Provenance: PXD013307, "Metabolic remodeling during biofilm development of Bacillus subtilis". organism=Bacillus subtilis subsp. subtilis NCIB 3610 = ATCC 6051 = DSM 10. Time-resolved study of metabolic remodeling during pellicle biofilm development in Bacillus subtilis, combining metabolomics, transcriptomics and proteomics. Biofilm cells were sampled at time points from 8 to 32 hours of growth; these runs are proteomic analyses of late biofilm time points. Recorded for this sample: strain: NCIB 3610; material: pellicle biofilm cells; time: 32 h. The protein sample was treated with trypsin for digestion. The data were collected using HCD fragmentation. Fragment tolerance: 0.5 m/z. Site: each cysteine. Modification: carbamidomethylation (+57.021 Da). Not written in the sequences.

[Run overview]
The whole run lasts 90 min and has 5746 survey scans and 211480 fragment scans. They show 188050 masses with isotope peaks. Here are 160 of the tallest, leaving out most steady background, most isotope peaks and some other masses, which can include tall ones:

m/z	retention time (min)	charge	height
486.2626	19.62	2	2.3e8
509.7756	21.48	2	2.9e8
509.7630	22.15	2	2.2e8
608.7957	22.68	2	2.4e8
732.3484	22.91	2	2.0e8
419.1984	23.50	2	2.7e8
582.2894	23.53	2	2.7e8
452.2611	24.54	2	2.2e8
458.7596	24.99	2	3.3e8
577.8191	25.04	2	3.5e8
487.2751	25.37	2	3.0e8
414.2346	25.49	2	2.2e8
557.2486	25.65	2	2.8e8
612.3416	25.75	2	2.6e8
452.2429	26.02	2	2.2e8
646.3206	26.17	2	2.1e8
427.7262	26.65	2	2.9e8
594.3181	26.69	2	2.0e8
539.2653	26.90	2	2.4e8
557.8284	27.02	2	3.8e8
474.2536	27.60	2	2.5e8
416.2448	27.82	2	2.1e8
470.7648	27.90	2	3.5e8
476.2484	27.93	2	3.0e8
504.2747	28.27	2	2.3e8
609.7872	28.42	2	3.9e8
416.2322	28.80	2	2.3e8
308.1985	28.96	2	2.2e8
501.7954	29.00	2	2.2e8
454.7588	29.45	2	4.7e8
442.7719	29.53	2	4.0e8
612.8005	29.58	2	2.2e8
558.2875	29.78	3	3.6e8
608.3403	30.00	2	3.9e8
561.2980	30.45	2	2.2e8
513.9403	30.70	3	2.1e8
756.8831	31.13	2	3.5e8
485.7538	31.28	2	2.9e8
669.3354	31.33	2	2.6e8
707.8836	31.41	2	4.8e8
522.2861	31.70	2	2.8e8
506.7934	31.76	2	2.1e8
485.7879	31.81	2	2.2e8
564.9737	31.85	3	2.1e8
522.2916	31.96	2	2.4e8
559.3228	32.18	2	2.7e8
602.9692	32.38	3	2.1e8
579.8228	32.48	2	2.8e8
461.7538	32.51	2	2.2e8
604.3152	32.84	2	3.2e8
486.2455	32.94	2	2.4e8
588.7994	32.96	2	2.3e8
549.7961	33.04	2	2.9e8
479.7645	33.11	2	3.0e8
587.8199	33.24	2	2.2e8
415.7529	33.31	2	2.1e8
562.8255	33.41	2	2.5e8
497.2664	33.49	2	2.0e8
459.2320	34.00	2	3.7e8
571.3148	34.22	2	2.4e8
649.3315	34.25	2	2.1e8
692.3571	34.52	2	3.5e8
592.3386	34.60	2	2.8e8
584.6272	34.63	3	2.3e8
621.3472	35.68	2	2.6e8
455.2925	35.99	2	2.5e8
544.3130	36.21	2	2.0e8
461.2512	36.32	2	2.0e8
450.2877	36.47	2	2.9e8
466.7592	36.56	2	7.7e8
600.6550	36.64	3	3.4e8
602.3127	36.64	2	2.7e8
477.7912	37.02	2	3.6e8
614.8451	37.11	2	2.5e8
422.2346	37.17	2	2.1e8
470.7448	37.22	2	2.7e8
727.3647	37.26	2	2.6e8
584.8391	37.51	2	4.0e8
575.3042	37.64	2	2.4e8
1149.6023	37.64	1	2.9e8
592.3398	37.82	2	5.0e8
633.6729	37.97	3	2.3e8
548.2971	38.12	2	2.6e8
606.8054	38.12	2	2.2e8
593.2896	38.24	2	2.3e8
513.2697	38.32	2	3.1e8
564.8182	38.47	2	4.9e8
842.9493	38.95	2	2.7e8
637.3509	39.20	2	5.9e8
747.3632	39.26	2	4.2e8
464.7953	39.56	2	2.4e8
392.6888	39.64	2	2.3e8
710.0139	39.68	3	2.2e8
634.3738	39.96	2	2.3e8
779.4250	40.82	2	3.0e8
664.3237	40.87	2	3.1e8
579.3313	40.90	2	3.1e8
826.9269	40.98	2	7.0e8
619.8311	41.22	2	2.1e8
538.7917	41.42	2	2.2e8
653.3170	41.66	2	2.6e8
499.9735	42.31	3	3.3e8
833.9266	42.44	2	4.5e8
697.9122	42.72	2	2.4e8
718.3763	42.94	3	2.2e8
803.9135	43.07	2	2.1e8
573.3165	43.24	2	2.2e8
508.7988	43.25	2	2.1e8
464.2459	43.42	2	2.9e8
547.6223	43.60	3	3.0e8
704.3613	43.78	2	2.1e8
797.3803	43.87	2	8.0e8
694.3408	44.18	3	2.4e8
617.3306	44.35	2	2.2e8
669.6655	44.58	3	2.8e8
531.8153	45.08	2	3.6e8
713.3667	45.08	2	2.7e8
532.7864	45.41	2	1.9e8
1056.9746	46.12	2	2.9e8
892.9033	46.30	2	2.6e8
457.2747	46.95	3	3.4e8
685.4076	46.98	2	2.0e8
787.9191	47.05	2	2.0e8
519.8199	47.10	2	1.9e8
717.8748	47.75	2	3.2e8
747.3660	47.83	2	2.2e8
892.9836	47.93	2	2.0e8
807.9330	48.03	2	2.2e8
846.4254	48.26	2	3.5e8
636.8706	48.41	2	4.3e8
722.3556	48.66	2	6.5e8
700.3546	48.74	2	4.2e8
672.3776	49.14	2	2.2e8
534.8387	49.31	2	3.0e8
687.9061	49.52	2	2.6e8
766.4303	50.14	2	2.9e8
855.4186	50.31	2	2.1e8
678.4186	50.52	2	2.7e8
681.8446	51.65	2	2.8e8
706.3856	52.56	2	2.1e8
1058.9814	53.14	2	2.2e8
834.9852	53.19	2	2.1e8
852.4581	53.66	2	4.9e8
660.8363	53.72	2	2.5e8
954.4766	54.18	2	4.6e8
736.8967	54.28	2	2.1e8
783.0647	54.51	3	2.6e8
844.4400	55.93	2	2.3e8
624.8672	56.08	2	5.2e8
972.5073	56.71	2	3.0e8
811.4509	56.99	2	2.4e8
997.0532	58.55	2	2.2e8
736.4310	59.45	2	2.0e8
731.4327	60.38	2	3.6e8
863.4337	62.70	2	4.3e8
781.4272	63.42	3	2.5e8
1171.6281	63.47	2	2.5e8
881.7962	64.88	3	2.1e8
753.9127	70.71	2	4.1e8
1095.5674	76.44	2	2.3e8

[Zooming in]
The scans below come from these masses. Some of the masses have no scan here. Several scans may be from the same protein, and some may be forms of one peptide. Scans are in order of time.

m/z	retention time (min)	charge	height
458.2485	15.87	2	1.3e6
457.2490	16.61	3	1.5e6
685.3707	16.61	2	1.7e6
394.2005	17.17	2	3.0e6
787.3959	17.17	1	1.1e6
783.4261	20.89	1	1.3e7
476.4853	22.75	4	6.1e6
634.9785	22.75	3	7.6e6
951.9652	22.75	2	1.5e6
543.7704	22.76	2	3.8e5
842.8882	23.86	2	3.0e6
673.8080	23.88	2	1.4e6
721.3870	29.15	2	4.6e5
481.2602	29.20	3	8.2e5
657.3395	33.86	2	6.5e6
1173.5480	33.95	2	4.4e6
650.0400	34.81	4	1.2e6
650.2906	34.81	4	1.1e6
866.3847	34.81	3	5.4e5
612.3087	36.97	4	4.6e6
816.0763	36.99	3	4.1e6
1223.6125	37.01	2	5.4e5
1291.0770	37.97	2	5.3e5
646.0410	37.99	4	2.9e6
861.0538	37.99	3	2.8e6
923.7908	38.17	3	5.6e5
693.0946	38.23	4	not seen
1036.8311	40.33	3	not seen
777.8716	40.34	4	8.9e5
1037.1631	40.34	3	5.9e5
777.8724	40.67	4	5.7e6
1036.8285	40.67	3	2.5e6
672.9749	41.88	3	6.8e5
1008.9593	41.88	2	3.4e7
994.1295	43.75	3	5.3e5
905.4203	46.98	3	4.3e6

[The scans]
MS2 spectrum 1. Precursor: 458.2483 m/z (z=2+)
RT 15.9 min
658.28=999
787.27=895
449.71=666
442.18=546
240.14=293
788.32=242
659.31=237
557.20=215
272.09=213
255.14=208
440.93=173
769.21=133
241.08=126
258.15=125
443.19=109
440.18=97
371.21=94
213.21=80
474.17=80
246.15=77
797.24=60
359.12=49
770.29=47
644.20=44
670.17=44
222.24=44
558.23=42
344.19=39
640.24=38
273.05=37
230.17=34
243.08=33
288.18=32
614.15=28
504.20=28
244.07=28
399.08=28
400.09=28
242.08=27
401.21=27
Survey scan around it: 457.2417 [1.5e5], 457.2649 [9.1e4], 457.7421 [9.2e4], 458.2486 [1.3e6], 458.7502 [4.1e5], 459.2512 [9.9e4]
Peak annotations: 272.09: y2, 371.21: y3, 442.18: y4, 557.20: y5, 658.28: y6, 787.27: y7, 258.15: b2, 359.12: b3, 474.17: b4, 644.20: b6, 255.14: y2-NH3, 640.24: y6-H2O, 240.14: b2-H2O, 230.17: a2, 443.19: y4 M+1, 558.23: y5 M+1, 659.31: y6 M+1, 788.32: y7 M+1
Best candidate: KETDAVPR
Match probability: 0.99
Other candidates: -

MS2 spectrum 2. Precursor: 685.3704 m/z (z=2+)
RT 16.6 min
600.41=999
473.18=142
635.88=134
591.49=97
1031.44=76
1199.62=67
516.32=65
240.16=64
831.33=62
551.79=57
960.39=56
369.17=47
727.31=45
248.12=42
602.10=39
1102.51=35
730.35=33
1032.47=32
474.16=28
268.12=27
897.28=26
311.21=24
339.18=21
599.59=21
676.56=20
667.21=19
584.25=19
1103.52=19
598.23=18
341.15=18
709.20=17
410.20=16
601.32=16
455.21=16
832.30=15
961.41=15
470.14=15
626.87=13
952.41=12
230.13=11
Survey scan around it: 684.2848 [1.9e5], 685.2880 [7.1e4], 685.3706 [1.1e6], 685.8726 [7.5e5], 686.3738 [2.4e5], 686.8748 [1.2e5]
Peak annotations: 248.12: y2, 473.18: y4, 602.10: y5, 730.35: y6, 831.33: y7, 960.39: y8, 1031.44: y9, 516.32: y9²⁺, 1102.51: y10, 551.79: y10²⁺, 1199.62: y11, 600.41: y11²⁺, 635.88: y12²⁺, 268.12: b3, 339.18: b4, 410.20: b5, 897.28: b9, 591.49: y11-H2O²⁺, 240.16: a3, 311.21: a4, 474.16: y4 M+1, 832.30: y7 M+1, 961.41: y8 M+1, 1032.47: y9 M+1, 1103.52: y10 M+1
Best candidate: VAPAAETKEPQTK
Match probability: 0.99
Other candidates: -

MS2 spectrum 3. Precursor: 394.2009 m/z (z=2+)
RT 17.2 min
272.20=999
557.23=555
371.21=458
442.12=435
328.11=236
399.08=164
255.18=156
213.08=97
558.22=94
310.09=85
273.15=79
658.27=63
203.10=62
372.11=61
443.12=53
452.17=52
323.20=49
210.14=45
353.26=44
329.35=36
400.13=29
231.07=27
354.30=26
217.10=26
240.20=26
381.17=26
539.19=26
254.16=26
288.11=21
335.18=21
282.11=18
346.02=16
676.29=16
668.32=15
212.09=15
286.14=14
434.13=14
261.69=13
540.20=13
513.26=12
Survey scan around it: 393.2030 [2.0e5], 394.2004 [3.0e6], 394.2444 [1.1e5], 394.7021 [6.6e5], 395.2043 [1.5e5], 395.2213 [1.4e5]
Against scan 1, this peptide measures about 128.09 Da lighter. The peaks in common include that scan's y2, y3, y4, y5 and y6. Shifted by that mass: that scan's b3 to 231.07 (b2 here).
Peak annotations: 272.20: y2, 371.21: y3, 442.12: y4, 557.23: y5, 658.27: y6, 231.07: b2, 254.16: y2-H2O, 255.18: y2-NH3, 353.26: y3-H2O, 539.19: y5-H2O, 213.08: b2-H2O, 328.11: b3-H2O, 399.08: b4-H2O, 203.10: a2, 372.11: y3 M+1, 400.13: b4-H2O M+1, 443.12: y4 M+1, 558.22: y5 M+1
Best candidate: ETDAVPR
Match probability: 0.99
Other candidates: -

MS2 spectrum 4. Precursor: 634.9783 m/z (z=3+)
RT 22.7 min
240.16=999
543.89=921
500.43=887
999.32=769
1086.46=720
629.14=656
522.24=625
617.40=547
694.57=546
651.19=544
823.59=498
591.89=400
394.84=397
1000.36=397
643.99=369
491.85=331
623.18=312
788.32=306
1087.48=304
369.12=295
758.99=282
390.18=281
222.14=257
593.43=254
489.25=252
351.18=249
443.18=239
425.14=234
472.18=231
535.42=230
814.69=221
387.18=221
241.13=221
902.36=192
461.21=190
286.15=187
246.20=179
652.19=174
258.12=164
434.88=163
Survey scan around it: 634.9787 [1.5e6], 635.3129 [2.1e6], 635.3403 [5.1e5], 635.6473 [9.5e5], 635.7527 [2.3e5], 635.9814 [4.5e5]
Peak annotations: 522.24: y4, 651.19: y5, 788.32: y6, 394.84: y6²⁺, 902.36: y7, 999.32: y8, 500.43: y8²⁺, 1086.46: y9, 543.89: y9²⁺, 593.43: y10²⁺, 643.99: y11²⁺, 694.57: y12²⁺, 758.99: y13²⁺, 823.59: y14²⁺, 591.89: y15³⁺, 258.12: b2, 387.18: b3, 617.40: b5, 461.21: b12³⁺, 240.16: b2-H2O, 369.12: b3-H2O, 629.14: parent-H2O³⁺, 652.19: y5 M+1, 1000.36: y8 M+1, 1087.48: y9 M+1
Best candidate: EKEETTVSPNHEYALR
Match probability: 0.99
Other candidates: -

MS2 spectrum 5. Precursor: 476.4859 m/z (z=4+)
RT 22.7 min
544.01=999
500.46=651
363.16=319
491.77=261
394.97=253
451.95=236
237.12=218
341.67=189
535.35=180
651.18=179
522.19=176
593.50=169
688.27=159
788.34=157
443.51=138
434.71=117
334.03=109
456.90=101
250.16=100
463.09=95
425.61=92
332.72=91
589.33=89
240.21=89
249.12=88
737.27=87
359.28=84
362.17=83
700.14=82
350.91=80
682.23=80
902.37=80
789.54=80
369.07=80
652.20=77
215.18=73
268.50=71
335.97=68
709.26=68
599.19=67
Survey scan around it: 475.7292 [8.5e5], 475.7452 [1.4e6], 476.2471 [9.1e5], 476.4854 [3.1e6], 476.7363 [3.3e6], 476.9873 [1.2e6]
The same neutral mass as scan 4, in a different charge state and at about the same time. Shared peaks include scan 4's y4, y5, y6, y7, y8²⁺, y9²⁺ and y10²⁺.
Peak annotations: 359.28: y3, 522.19: y4, 651.18: y5, 788.34: y6, 902.37: y7, 500.46: y8²⁺, 334.03: y8³⁺, 544.01: y9²⁺, 363.16: y9³⁺, 593.50: y10²⁺, 369.07: b3-H2O, 599.19: b5-H2O, 700.14: b6-H2O, 682.23: b12-H2O²⁺, 652.20: y5 M+1
Best candidate: EKEETTVSPNHEYALR
Match probability: 0.99
Other candidates: -

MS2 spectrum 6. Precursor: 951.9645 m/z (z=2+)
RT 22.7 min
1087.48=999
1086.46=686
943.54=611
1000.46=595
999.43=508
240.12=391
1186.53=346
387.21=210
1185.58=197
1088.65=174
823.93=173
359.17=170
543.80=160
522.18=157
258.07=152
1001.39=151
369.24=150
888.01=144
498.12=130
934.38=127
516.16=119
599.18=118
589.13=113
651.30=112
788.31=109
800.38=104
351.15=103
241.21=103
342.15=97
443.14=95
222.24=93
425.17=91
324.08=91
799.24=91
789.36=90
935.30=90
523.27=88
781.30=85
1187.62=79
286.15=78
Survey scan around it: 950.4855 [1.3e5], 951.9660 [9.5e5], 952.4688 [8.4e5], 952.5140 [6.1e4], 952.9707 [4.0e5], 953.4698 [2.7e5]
Same neutral mass as scan 5, at another charge and at about the same time. The peaks in common include scan 5's y4, y5, y6 and y9²⁺.
Peak annotations: 522.18: y4, 651.30: y5, 788.31: y6, 999.43: y8, 1086.46: y9, 543.80: y9²⁺, 1185.58: y10, 258.07: b2, 387.21: b3, 516.16: b4, 342.15: y3-NH3, 240.12: b2-H2O, 369.24: b3-H2O, 498.12: b4-H2O, 599.18: b5-H2O, 799.24: b7-H2O, 800.38: b7-NH3, 589.13: a5, 1087.48: a10, 359.17: y3 or a3
Best candidate: EKEETTVSPNHEYALR
Match probability: 0.99
Other candidates: -

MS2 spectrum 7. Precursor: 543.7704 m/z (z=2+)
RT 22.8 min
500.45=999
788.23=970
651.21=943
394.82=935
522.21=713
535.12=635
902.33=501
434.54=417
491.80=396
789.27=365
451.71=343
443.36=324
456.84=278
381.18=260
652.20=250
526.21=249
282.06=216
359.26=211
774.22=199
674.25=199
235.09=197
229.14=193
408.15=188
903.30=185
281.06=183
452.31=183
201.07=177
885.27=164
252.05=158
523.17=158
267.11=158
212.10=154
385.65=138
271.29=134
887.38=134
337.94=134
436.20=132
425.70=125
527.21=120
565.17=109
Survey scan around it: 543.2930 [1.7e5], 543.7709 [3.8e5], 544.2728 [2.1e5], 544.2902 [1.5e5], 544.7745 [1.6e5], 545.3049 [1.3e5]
Compared with scan 4, the neutral mass is about 816.39 Da lighter. The two peak together, so the shorter may have broken off the longer in the ion source. Shared peaks include that scan's y4, y5, y6, y6²⁺, y7 and y8²⁺.
Peak annotations: 359.26: y3, 522.21: y4, 651.21: y5, 788.23: y6, 394.82: y6²⁺, 902.33: y7, 451.71: y7²⁺, 500.45: y8²⁺, 436.20: b4, 565.17: b5, 456.84: b8²⁺, 281.06: b3-H2O, 282.06: b3-NH3, 408.15: a4, 535.12: parent-H2O²⁺, 523.17: y4 M+1, 652.20: y5 M+1, 789.27: y6 M+1, 903.30: y7 M+1
Best candidate: SPNHEYALR
Match probability: 0.99
Other candidates: -

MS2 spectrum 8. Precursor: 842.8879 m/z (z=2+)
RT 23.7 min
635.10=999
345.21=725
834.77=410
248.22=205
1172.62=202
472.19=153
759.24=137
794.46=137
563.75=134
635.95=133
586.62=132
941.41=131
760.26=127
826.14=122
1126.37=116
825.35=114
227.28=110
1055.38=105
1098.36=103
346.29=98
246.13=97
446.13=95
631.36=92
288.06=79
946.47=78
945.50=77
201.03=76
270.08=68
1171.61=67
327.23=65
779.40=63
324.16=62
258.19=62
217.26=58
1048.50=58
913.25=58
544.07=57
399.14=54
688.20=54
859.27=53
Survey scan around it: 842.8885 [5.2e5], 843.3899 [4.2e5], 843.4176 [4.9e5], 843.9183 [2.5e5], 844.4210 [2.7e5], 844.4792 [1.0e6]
Peak annotations: 246.13: y2, 472.19: y4, 688.20: y6, 759.24: y7, 945.50: y9, 1171.61: y11, 586.62: y11²⁺, 635.10: y12²⁺, 201.03: b2, 288.06: b3, 270.08: b3-H2O, 399.14: b4-H2O, 834.77: parent-NH3²⁺
Best candidate: AESEPPESVASEPEAR
Match probability: 0.99
Other candidates: -

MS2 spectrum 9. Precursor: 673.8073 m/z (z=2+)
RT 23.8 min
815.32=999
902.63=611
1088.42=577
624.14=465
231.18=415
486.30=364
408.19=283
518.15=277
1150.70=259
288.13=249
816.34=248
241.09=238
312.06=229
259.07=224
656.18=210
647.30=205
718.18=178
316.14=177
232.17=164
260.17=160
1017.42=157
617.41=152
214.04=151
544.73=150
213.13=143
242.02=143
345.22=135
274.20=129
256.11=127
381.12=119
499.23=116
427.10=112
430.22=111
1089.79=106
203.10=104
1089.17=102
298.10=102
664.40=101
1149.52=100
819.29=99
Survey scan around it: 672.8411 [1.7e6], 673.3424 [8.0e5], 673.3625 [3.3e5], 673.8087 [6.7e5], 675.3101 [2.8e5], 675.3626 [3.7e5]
Peak annotations: 288.13: y2, 518.15: y4, 647.30: y5, 718.18: y6, 815.32: y7, 408.19: y7²⁺, 902.63: y8, 1017.42: y9, 1088.42: y10, 544.73: y10²⁺, 259.07: b2, 241.09: b2-H2O, 312.06: b3-H2O, 427.10: b4-H2O, 231.18: a2, 816.34: y7 M+1
Best candidate: EEADSPAETELR
Match probability: 0.99
Other candidates: -

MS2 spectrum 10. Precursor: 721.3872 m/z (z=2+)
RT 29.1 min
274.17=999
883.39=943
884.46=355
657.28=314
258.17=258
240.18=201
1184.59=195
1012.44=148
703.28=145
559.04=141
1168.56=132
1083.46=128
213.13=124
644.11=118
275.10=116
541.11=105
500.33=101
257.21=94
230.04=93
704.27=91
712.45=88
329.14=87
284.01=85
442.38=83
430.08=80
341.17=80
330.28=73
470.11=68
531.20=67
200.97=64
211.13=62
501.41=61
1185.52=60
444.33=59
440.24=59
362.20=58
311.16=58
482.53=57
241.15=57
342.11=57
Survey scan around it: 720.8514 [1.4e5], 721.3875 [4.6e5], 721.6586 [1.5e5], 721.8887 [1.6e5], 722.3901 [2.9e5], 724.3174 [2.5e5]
Peak annotations: 274.17: y2, 644.11: y6, 883.39: y9, 442.38: y9²⁺, 1012.44: y10, 1083.46: y11, 1184.59: y12, 657.28: y13²⁺, 258.17: b2, 430.08: b4, 559.04: b5, 1168.56: b12, 257.21: y2-NH3, 240.18: b2-H2O, 341.17: b3-H2O, 541.11: b5-H2O, 230.04: a2, 531.20: a5, 712.45: parent-H2O²⁺, 884.46: y9 M+1, 1185.52: y12 M+1
Best candidate: KETAEPAAAIADVR
Match probability: 0.99
Other candidates: -

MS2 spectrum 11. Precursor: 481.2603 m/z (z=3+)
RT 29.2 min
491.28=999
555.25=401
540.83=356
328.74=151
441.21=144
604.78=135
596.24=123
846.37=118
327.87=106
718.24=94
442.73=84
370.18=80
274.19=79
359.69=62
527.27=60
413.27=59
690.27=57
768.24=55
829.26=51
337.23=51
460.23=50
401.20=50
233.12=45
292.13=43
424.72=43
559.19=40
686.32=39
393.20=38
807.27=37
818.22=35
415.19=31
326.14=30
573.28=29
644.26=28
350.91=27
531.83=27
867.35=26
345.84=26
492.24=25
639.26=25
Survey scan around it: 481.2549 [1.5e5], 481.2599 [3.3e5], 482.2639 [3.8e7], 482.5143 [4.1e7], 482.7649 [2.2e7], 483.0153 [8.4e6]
Same neutral mass as scan 10, in a different charge state and at about the same time. Shared peaks include scan 10's b5, y2, y6 and y9²⁺.
Peak annotations: 274.19: y2, 460.23: y4, 573.28: y5, 644.26: y6, 442.73: y9²⁺, 559.19: b5, 328.74: b6²⁺, 491.28: b10²⁺, 527.27: b11²⁺, 555.25: y5-H2O, 413.27: b4-NH3, 639.26: b6-NH3
Best candidate: KETAEPAAAIADVR
Match probability: 0.99
Other candidates: -

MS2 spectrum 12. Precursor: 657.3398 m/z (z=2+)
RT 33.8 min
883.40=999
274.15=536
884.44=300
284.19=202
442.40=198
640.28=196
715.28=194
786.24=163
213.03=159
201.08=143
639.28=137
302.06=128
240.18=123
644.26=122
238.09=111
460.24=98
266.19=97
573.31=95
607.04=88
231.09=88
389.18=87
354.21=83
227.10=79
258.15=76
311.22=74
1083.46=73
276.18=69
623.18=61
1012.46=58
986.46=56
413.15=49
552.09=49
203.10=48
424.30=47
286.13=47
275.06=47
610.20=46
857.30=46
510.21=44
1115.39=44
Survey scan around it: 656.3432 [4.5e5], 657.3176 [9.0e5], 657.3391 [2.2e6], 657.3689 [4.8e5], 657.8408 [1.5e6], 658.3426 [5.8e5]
Against scan 11, the neutral mass is about 128.09 Da lighter. Shared peaks include scan 11's y2, y4, y5, y6 and y9²⁺.
Peak annotations: 274.15: y2, 389.18: y3, 460.24: y4, 573.31: y5, 644.26: y6, 715.28: y7, 883.40: y9, 442.40: y9²⁺, 1083.46: y11, 231.09: b2, 302.06: b3, 213.03: b2-H2O, 284.19: b3-H2O, 413.15: b4-H2O, 510.21: b5-H2O, 203.10: a2, 884.44: y9 M+1
Best candidate: ETAEPAAAIADVR
Match probability: 0.99
Other candidates: -

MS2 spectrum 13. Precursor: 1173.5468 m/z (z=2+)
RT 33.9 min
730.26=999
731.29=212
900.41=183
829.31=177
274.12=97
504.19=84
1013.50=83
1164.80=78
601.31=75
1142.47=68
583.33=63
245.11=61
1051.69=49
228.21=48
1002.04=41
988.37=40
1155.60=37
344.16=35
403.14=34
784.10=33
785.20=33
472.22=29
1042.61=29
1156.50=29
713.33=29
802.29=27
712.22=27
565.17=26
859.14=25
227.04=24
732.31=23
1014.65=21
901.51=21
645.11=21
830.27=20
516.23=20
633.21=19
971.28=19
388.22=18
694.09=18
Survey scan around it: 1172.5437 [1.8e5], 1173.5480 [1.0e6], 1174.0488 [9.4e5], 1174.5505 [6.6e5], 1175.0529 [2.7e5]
Peak annotations: 274.12: y2, 403.14: y3, 504.19: y4, 633.21: y5, 829.31: y7, 900.41: y8, 1013.50: y9, 1142.47: y10, 1002.04: y17²⁺, 1051.69: y18²⁺, 245.11: b2, 344.16: b3, 472.22: b4, 601.31: b5, 988.37: b8, 227.04: b2-H2O, 583.33: b5-H2O, 971.28: b8-NH3, 730.26: y6 or b6, 830.27: y7 M+1, 901.51: y8 M+1, 1014.65: y9 M+1
Best candidate: EDVKEEEESEELAVPETEVR
Match probability: 0.99
Other candidates: -

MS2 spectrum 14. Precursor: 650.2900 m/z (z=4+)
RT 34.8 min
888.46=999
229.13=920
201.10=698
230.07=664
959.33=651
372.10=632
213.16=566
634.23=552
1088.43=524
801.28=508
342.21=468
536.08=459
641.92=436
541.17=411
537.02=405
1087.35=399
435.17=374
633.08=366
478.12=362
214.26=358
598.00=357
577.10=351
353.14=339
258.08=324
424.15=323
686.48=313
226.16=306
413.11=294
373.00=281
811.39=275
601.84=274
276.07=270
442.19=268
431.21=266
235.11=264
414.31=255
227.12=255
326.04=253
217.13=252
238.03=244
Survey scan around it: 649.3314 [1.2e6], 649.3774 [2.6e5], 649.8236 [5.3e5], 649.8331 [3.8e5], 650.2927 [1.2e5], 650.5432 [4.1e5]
Peak annotations: 276.07: y2, 686.48: y11²⁺, 801.28: y13²⁺, 258.08: y2-H2O, 372.10: y3-H2O, 442.19: b5-H2O
Best candidate: ETASAVYM[Oxidation]ENDNADLHFHFNQ[Deamidated]K
Match probability: 0.30
Other candidates: ETASAVYM[Oxidation]ENDNADLHFHFN[Deamidated]QK (confidence 0.25); ETASAVYM[Oxidation]ENDNADLHFHFNQK isolated at M+1 (confidence 0.15); ETASAVYM[Oxidation]ENDN[Deamidated]ADLHFHFNQK (confidence 0.05); another sequence or form (confidence 0.25)

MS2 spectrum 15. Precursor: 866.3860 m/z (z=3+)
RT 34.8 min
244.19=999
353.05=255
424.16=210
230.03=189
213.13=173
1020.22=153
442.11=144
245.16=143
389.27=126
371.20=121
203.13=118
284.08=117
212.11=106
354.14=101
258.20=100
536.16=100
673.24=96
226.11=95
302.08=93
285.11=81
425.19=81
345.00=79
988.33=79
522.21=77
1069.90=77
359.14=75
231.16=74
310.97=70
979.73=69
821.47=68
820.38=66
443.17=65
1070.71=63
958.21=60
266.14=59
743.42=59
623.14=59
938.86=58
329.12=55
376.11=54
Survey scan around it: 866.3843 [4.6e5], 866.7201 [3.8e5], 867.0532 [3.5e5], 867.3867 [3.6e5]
Peak annotations: 536.16: y4, 673.24: y5, 820.38: y6, 743.42: y12²⁺, 938.86: y15²⁺, 1020.22: y16²⁺, 302.08: b3, 258.20: y2-NH3, 213.13: b2-H2O, 284.08: b3-H2O, 442.11: b5-H2O, 203.13: a2, 371.20: y3-H2O or b4-H2O, 389.27: y3 or b4
Best candidate: ETASAVYM[Oxidation]ENDNADLHFHFNQK
Match probability: 0.99
Other candidates: -

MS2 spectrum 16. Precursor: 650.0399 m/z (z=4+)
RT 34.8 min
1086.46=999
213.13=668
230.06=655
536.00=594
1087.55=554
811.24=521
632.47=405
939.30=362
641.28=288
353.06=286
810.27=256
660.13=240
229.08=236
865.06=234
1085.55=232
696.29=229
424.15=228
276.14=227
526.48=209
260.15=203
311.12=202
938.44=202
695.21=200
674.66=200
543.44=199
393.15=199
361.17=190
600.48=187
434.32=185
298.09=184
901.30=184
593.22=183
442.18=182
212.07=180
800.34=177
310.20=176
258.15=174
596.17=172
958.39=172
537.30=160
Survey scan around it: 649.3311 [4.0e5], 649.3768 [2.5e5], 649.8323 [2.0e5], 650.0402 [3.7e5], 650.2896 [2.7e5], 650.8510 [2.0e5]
Peak annotations: 800.34: y13²⁺, 865.06: y14²⁺, 938.44: y15²⁺, 258.15: y2-NH3, 939.30: y7-H2O, 213.13: b2-H2O, 442.18: b5-H2O, 361.17: a4, 536.00: y8²⁺ or y4
Best candidate: ETASAVYM[Oxidation]ENDNADLHFHFNQK
Match probability: 0.60
Other candidates: another sequence or form (confidence 0.40)

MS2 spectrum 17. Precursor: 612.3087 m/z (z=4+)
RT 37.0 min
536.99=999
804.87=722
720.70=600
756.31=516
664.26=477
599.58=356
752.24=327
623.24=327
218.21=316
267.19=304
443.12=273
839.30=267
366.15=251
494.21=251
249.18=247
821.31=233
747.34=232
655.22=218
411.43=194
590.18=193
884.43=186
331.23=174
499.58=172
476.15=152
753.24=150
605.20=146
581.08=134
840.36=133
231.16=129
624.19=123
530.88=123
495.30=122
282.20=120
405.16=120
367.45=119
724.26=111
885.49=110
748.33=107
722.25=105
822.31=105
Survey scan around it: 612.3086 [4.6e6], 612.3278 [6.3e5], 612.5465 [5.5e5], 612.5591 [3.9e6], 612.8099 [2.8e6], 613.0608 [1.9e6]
Peak annotations: 218.21: y2, 331.23: y3, 747.34: y7, 884.43: y8, 599.58: y11²⁺, 664.26: y12²⁺, 720.70: y13²⁺, 756.31: y14²⁺, 804.87: y15²⁺, 536.99: y15³⁺, 267.19: b2, 366.15: b3, 494.21: b5, 623.24: b6, 752.24: b7, 839.30: b8, 405.16: b4-H2O, 476.15: b5-H2O, 605.20: b6-H2O, 821.31: b8-H2O, 724.26: a7, 443.12: y12³⁺ or y8²⁺, 624.19: b6 M+1, 748.33: y7 M+1, 753.24: b7 M+1, 822.31: b8-H2O M+1, 840.36: b8 M+1, 885.49: y8 M+1
Best candidate: EHVGAEESPALEAELHSETVIAK
Match probability: 0.99
Other candidates: -

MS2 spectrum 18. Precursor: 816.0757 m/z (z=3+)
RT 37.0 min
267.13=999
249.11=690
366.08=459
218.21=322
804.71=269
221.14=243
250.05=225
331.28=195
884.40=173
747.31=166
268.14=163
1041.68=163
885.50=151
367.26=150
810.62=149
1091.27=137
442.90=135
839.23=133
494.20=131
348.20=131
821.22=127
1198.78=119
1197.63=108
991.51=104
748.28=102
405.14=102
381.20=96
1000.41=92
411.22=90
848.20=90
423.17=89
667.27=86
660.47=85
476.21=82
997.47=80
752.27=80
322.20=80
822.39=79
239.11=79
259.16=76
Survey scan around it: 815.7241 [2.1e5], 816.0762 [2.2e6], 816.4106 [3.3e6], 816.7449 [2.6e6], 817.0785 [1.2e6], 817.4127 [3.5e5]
The same neutral mass as scan 17, in a different charge state and at about the same time. Shared peaks include scan 17's b5, b7, b8, y2, y3, y7, y8 and y15²⁺.
Peak annotations: 218.21: y2, 331.28: y3, 660.47: y6, 747.31: y7, 884.40: y8, 997.47: y9, 1197.63: y11, 804.71: y15²⁺, 848.20: y16²⁺, 267.13: b2, 366.08: b3, 423.17: b4, 494.20: b5, 752.27: b7, 839.23: b8, 249.11: b2-H2O, 348.20: b3-H2O, 405.14: b4-H2O, 476.21: b5-H2O, 821.22: b8-H2O, 239.11: a2, 442.90: y8²⁺ or y12³⁺, 367.26: b3 M+1, 748.28: y7 M+1, 822.39: b8-H2O M+1
Best candidate: EHVGAEESPALEAELHSETVIAK
Match probability: 0.99
Other candidates: -

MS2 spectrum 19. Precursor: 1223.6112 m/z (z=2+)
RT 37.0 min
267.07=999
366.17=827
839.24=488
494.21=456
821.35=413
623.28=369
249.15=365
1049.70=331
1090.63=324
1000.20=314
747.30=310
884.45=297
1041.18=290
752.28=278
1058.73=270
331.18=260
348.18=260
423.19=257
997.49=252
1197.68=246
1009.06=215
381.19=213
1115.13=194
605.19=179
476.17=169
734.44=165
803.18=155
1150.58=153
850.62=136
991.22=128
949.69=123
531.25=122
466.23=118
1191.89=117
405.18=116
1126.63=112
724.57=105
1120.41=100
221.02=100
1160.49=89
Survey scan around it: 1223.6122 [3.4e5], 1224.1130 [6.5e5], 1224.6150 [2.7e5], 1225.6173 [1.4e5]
Same neutral mass as scan 17, at another charge and at about the same time. Shared peaks include scan 17's b3, b5, b6, b7, b8, y3, y7 and y8.
Peak annotations: 331.18: y3, 531.25: y5, 747.30: y7, 884.45: y8, 997.49: y9, 1126.63: y10, 1197.68: y11, 1041.18: y20²⁺, 1090.63: y21²⁺, 267.07: b2, 366.17: b3, 423.19: b4, 494.21: b5, 623.28: b6, 752.28: b7, 839.24: b8, 1120.41: b11, 1009.06: b19²⁺, 1115.13: b21²⁺, 249.15: b2-H2O, 348.18: b3-H2O, 405.18: b4-H2O, 476.17: b5-H2O, 605.19: b6-H2O, 821.35: b8-H2O, 466.23: a5
Best candidate: EHVGAEESPALEAELHSETVIAK
Match probability: 0.99
Other candidates: -

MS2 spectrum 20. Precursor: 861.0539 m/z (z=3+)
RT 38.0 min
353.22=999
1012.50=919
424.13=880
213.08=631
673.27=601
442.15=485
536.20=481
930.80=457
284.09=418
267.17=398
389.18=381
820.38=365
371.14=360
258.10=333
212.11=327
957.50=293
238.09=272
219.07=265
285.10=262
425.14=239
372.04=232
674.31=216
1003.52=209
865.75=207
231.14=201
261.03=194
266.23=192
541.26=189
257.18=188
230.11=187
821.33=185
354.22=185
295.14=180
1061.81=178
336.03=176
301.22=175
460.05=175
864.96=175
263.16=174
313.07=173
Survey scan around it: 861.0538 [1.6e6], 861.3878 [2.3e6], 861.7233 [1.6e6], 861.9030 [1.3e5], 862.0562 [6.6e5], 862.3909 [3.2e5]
Compared with scan 15, the neutral mass is about 16.00 Da lighter. Shared peaks include scan 15's y4, y5 and y6. Moved by the same mass, divided by the ion's charge: that scan's y15²⁺ to 930.80.
Peak annotations: 536.20: y4, 673.27: y5, 820.38: y6, 957.50: y7, 864.96: y14²⁺, 930.80: y15²⁺, 1061.81: y17²⁺, 231.14: b2, 460.05: b5, 257.18: y2-H2O, 258.10: y2-NH3, 213.08: b2-H2O, 284.09: b3-H2O, 442.15: b5-H2O, 541.26: b6-H2O, 371.14: y3-H2O or b4-H2O, 389.18: y3 or b4, 674.31: y5 M+1, 821.33: y6 M+1
Best candidate: ETASAVYMENDNADLHFHFNQK
Match probability: 0.90
Other candidates: -

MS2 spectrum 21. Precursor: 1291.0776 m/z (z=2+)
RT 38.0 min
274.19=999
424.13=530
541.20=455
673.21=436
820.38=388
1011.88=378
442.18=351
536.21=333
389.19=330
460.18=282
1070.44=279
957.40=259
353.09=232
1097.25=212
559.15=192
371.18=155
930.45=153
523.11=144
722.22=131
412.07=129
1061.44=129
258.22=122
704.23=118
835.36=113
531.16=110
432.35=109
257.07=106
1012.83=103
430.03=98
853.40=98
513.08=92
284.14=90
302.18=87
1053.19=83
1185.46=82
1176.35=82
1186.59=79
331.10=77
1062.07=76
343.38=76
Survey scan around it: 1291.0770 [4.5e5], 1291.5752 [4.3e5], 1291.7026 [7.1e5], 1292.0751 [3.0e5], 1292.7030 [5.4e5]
Same neutral mass as scan 20, at another charge and at about the same time. Shared peaks include that scan's b5, y4, y5, y6, y7, y15²⁺ and y17²⁺.
Peak annotations: 389.19: y3, 536.21: y4, 673.21: y5, 820.38: y6, 957.40: y7, 1070.44: y8, 1185.46: y9, 930.45: y15²⁺, 1011.88: y16²⁺, 1061.44: y17²⁺, 302.18: b3, 460.18: b5, 559.15: b6, 722.22: b7, 853.40: b8, 257.07: y2-H2O, 284.14: b3-H2O, 442.18: b5-H2O, 541.20: b6-H2O, 704.23: b7-H2O, 835.36: b8-H2O, 274.19: a3, 531.16: a6, 371.18: y3-H2O or b4-H2O, 1097.25: y18²⁺ or b19²⁺
Best candidate: ETASAVYMENDNADLHFHFNQK
Match probability: 0.99
Other candidates: -

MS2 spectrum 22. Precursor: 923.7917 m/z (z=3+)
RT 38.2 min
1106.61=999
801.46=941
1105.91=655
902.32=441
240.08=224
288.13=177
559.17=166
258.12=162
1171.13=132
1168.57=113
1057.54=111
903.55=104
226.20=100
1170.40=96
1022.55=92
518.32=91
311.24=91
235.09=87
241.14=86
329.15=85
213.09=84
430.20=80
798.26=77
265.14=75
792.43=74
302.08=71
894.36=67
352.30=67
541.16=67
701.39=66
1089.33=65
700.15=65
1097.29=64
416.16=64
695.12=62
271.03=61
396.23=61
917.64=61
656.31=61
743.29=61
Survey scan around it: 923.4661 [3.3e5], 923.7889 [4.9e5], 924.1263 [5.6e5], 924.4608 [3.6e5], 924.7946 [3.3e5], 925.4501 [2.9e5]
Relative to scan 10, this peptide measures about 1327.59 Da heavier. The peaks in common include that scan's b2, b4, b5 and b12. Moved by the same mass, divided by the ion's charge: that scan's y9²⁺ to 1105.91 (y21²⁺ here).
Peak annotations: 288.13: y2, 518.32: y4, 902.32: y8, 801.46: y14²⁺, 894.36: y16²⁺, 1057.54: y20²⁺, 1105.91: y21²⁺, 1170.40: y22²⁺, 258.12: b2, 430.20: b4, 559.17: b5, 656.31: b6, 329.15: b6²⁺, 1168.57: b12, 701.39: y6-NH3, 792.43: y14-H2O²⁺, 240.08: b2-H2O, 541.16: b5-H2O
Best candidate: KETAEPAAAIADVREEADSPAETELR
Match probability: 0.90
Other candidates: -

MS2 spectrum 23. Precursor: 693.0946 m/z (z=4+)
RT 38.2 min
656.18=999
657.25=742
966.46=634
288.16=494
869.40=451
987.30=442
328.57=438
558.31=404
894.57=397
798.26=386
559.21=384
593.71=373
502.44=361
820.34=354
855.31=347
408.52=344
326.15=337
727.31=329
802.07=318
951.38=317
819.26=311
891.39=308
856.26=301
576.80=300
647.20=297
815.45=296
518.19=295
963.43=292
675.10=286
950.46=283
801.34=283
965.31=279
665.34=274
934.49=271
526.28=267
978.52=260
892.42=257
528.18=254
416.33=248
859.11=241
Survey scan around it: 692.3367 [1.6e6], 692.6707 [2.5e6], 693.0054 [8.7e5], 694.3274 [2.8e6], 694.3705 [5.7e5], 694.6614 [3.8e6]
Same neutral mass as scan 22, at another charge and at about the same time. Shared peaks include scan 22's b6, y2, y4, y14²⁺ and y16²⁺.
Peak annotations: 288.16: y2, 518.19: y4, 647.20: y5, 815.45: y7, 801.34: y14²⁺, 859.11: y15²⁺, 894.57: y16²⁺, 951.38: y17²⁺, 656.18: b6, 328.57: b6²⁺, 727.31: b7, 798.26: b8, 869.40: b9, 934.49: b18²⁺
Best candidate: KETAEPAAAIADVREEADSPAETELR
Match probability: 0.99
Other candidates: -

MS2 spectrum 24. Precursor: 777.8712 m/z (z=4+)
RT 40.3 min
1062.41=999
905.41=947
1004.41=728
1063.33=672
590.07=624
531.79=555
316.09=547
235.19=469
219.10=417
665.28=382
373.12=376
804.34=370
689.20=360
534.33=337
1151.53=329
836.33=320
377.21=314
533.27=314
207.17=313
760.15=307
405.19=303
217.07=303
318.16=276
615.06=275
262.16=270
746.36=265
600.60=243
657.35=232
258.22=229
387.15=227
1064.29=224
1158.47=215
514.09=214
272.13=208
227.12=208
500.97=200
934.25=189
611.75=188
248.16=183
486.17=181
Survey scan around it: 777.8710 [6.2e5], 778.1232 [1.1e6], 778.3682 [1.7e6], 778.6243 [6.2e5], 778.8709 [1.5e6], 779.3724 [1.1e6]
Peak annotations: 533.27: y4, 836.33: y7, 1062.41: y9, 531.79: y9²⁺, 486.17: b5, 615.06: b6, 600.60: b11²⁺, 1158.47: y10-NH3, 258.22: a3 or y4-H2O²⁺, 1063.33: y9 M+1
Best candidate: TPSAEEPKEETPFQSFQLPESSETERK
Match probability: 0.90
Other candidates: -

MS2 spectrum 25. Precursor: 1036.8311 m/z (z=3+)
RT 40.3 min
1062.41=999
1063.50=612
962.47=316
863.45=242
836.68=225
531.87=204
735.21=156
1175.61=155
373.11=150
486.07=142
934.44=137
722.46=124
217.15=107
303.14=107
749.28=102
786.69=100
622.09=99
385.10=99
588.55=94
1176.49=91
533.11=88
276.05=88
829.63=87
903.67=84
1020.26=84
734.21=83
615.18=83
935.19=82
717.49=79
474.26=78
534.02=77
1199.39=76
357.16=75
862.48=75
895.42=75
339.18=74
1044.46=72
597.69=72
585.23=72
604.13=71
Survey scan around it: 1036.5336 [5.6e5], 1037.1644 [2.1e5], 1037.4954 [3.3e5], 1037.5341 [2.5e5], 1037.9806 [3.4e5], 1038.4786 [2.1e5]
The same neutral mass as scan 24, in a different charge state and at about the same time. Recurring here: that scan's b5, b6, y9 and y9²⁺.
Peak annotations: 303.14: y2, 749.28: y6, 1062.41: y9, 531.87: y9²⁺, 1175.61: y10, 588.55: y10²⁺, 357.16: b4, 486.07: b5, 615.18: b6, 1199.39: b11, 722.46: b13²⁺, 786.69: b14²⁺, 829.63: b15²⁺, 903.67: b16²⁺, 1044.46: y9-H2O, 339.18: b4-H2O, 1063.50: y9 M+1, 1176.49: y10 M+1
Best candidate: TPSAEEPKEETPFQSFQLPESSETERK
Match probability: 0.99
Other candidates: -

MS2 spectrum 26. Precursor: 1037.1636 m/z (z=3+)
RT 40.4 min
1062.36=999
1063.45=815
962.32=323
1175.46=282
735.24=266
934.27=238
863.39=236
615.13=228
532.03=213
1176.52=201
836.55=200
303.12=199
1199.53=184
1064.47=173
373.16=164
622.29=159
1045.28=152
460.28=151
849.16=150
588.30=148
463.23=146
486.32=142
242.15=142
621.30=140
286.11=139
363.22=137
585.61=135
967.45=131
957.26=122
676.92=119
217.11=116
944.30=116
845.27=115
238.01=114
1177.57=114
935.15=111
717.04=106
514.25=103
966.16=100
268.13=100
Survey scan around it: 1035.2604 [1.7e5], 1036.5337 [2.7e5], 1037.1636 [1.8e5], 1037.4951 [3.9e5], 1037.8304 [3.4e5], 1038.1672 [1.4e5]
Peak annotations: 303.12: y2, 836.55: y7, 1062.36: y9, 532.03: y9²⁺, 1175.46: y10, 588.30: y10²⁺, 286.11: b3, 486.32: b5, 615.13: b6, 1199.53: b11, 967.45: b17²⁺, 268.13: b3-H2O, 1063.45: y9 M+1, 1176.52: y10 M+1
Best candidate: TPSAEEPKEETPFQSFQLPESSETERK isolated at M+1
Match probability: 0.90
Other candidates: -

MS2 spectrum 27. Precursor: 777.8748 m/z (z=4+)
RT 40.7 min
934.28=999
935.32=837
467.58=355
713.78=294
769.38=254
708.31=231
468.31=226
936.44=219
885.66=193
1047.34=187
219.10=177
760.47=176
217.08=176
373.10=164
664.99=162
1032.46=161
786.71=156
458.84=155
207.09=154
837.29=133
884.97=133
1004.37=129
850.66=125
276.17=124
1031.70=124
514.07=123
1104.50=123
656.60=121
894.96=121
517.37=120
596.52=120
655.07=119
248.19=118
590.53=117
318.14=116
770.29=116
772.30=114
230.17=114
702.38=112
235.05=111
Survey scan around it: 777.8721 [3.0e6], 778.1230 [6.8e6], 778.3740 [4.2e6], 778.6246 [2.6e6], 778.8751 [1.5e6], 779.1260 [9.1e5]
Peak annotations: 708.31: y6, 837.29: y7, 934.28: y8, 467.58: y8²⁺, 1047.34: y9, 769.38: y13²⁺, 230.17: b2, 786.71: b14²⁺, 850.66: b15²⁺, 1031.70: b18²⁺, 760.47: y13-H2O²⁺, 884.97: b16-H2O²⁺
Best candidate: KTPSAEEPKEETPFQSFQLPESSETER
Match probability: 0.90
Other candidates: -

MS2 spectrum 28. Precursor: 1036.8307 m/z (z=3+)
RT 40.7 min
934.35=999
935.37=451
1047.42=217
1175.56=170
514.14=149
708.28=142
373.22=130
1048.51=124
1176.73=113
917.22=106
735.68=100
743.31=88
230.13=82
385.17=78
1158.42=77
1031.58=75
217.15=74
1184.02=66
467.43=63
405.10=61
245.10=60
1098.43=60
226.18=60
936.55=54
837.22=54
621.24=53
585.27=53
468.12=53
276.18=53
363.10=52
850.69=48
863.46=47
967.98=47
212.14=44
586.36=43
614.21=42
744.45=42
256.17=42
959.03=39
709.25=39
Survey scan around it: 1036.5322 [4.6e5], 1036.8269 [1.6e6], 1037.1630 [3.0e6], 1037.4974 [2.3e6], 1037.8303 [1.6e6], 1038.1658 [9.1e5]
Same neutral mass as scan 27, at another charge and at about the same time. The peaks in common include that scan's b2, b18²⁺, y6, y7, y8 and y9.
Peak annotations: 405.10: y3, 621.24: y5, 708.28: y6, 837.22: y7, 934.35: y8, 1047.42: y9, 1175.56: y10, 1184.02: y20²⁺, 230.13: b2, 614.21: b6, 743.31: b7, 1031.58: b18²⁺, 1158.42: y10-NH3, 212.14: b2-H2O, 709.25: y6 M+1, 744.45: b7 M+1, 935.37: y8 M+1, 1048.51: y9 M+1, 1176.73: y10 M+1
Best candidate: KTPSAEEPKEETPFQSFQLPESSETER
Match probability: 0.90
Other candidates: -

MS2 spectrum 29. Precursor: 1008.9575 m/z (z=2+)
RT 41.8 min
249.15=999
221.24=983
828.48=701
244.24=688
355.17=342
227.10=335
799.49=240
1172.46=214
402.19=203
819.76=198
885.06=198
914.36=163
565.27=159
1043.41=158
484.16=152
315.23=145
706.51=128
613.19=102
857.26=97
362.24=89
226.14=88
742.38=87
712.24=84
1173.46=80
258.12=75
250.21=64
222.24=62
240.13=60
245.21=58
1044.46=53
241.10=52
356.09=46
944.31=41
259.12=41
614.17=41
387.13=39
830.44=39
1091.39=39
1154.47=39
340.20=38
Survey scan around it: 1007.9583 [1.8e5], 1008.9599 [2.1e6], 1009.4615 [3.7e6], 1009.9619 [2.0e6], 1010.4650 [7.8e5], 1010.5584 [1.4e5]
Peak annotations: 244.24: y2, 315.23: y3, 402.19: y4, 565.27: y5, 712.24: y6, 799.49: y7, 914.36: y8, 1043.41: y9, 1172.46: y10, 828.48: y14²⁺, 885.06: y15²⁺, 249.15: b2, 362.24: b3, 226.14: y2-H2O, 227.10: y2-NH3, 1154.47: y10-H2O, 706.51: y12-H2O²⁺, 221.24: a2, 1044.46: y9 M+1, 1173.46: y10 M+1
Best candidate: TFLPEQEEEDSFYSAPK
Match probability: 0.99
Other candidates: -

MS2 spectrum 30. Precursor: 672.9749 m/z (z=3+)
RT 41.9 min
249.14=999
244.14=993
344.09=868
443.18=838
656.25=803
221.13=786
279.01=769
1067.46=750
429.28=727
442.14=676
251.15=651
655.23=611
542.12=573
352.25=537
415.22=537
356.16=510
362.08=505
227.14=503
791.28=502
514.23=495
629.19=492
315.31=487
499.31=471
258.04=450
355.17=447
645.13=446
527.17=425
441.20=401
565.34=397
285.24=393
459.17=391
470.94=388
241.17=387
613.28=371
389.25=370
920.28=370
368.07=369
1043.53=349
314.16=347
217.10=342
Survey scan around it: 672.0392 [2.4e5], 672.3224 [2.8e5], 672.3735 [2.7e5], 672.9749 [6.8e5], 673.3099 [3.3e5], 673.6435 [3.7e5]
Same neutral mass as scan 29, in a different charge state and at about the same time. Shared peaks include scan 29's b2, b3, y2, y3, y5 and y9.
Peak annotations: 244.14: y2, 315.31: y3, 565.34: y5, 1043.53: y9, 249.14: b2, 362.08: b3, 459.17: b4, 221.13: a2
Best candidate: TFLPEQEEEDSFYSAPK
Match probability: 0.90
Other candidates: -

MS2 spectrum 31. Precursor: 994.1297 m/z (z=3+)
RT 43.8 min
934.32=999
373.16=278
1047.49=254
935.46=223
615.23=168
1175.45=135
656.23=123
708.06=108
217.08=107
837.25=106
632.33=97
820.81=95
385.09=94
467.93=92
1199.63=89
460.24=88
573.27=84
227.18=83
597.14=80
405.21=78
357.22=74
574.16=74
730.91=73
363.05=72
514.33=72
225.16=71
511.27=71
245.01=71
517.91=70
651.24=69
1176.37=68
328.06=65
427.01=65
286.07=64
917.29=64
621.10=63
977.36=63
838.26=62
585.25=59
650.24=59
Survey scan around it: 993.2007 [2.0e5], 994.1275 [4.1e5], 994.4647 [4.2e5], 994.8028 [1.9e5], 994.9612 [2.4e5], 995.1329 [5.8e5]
Relative to scan 24, the neutral mass is about 128.09 Da lighter. Recurring here: scan 24's b6. Moved by the same mass, divided by the ion's charge: that scan's y4 to 405.21 (y3 here), y7 to 708.06 (y6 here), y9 to 934.32 (y8 here), y9²⁺ to 467.93 (y8²⁺ here).
Peak annotations: 405.21: y3, 621.10: y5, 708.06: y6, 837.25: y7, 934.32: y8, 467.93: y8²⁺, 1047.49: y9, 1175.45: y10, 357.22: b4, 615.23: b6, 1199.63: b11, 917.29: y8-NH3, 597.14: b6-H2O, 820.81: b15-H2O²⁺, 838.26: y7 M+1, 935.46: y8 M+1, 1176.37: y10 M+1
Best candidate: TPSAEEPKEETPFQSFQLPESSETER
Match probability: 0.90
Other candidates: -

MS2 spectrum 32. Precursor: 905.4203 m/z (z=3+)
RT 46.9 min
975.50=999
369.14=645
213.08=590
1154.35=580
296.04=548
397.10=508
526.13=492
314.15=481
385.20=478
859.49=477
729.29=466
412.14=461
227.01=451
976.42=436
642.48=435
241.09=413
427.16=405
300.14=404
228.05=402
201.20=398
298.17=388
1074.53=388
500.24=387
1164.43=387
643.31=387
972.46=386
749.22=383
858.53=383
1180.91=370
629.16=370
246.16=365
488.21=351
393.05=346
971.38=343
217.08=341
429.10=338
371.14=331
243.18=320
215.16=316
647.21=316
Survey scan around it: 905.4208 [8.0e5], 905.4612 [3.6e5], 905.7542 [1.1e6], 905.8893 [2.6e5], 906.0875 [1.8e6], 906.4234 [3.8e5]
Peak annotations: 246.16: y2, 488.21: y4, 729.29: y6, 858.53: y7, 971.38: y8, 749.22: y13²⁺, 201.20: b2, 647.21: b6
Best candidate: AESETEESEPEPDPSEIEIQEIVK
Match probability: 0.90
Other candidates: -

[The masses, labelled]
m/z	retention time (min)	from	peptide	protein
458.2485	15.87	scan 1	KETDAVPR	spoVID
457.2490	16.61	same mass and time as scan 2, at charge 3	VAPAAETKEPQTK	spoVID
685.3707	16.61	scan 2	VAPAAETKEPQTK	spoVID
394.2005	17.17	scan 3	ETDAVPR	spoVID
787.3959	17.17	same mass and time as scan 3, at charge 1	ETDAVPR	spoVID
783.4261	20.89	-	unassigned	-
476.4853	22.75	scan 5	EKEETTVSPNHEYALR	spoVID
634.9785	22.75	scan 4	EKEETTVSPNHEYALR	spoVID
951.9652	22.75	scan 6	EKEETTVSPNHEYALR	spoVID
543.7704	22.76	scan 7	SPNHEYALR	spoVID
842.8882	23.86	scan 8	AESEPPESVASEPEAR	spoVID
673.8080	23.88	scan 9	EEADSPAETELR	spoVID
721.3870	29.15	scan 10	KETAEPAAAIADVR	spoVID
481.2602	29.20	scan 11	KETAEPAAAIADVR	spoVID
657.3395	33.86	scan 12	ETAEPAAAIADVR	spoVID
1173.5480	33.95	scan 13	EDVKEEEESEELAVPETEVR	spoVID
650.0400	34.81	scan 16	ETASAVYM[Oxidation]ENDNADLHFHFNQK (uncertain)	spoVID, if the peptide is right
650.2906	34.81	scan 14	ETASAVYM[Oxidation]ENDNADLHFHFNQ[Deamidated]K (only a guess)	spoVID, if the peptide is right
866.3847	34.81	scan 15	ETASAVYM[Oxidation]ENDNADLHFHFNQK	spoVID
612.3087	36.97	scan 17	EHVGAEESPALEAELHSETVIAK	spoVID
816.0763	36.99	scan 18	EHVGAEESPALEAELHSETVIAK	spoVID
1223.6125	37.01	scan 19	EHVGAEESPALEAELHSETVIAK	spoVID
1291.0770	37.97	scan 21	ETASAVYMENDNADLHFHFNQK	spoVID
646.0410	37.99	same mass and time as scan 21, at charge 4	ETASAVYMENDNADLHFHFNQK	spoVID
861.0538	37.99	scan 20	ETASAVYMENDNADLHFHFNQK	spoVID
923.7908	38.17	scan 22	KETAEPAAAIADVREEADSPAETELR	spoVID
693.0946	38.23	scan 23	KETAEPAAAIADVREEADSPAETELR	spoVID
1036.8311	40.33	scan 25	TPSAEEPKEETPFQSFQLPESSETERK	spoVID
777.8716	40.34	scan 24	TPSAEEPKEETPFQSFQLPESSETERK	spoVID
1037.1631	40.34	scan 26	TPSAEEPKEETPFQSFQLPESSETERK isolated at M+1	spoVID
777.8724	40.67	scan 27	KTPSAEEPKEETPFQSFQLPESSETER	spoVID
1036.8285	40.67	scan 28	KTPSAEEPKEETPFQSFQLPESSETER	spoVID
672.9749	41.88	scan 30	TFLPEQEEEDSFYSAPK	spoVID
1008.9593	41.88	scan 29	TFLPEQEEEDSFYSAPK	spoVID
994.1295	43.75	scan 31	TPSAEEPKEETPFQSFQLPESSETER	spoVID
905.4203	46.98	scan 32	AESETEESEPEPDPSEIEIQEIVK	spoVID

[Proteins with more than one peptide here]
- Scans 1, 2, 3, 4, 5, 6, 7, 8, 9, 10, 11, 12, 13, 15, 17, 18, 19, 20, 21, 22, 23, 24, 25, 26, 27, 28, 29, 30, 31 and 32: 18 peptides of Stage VI sporulation protein D (spoVID, P37963). These scans cover residues 210-269, 272-336, 380-401, 419-435 and 453-500 of its 575 residues. Scans 14 and 16 may belong here too.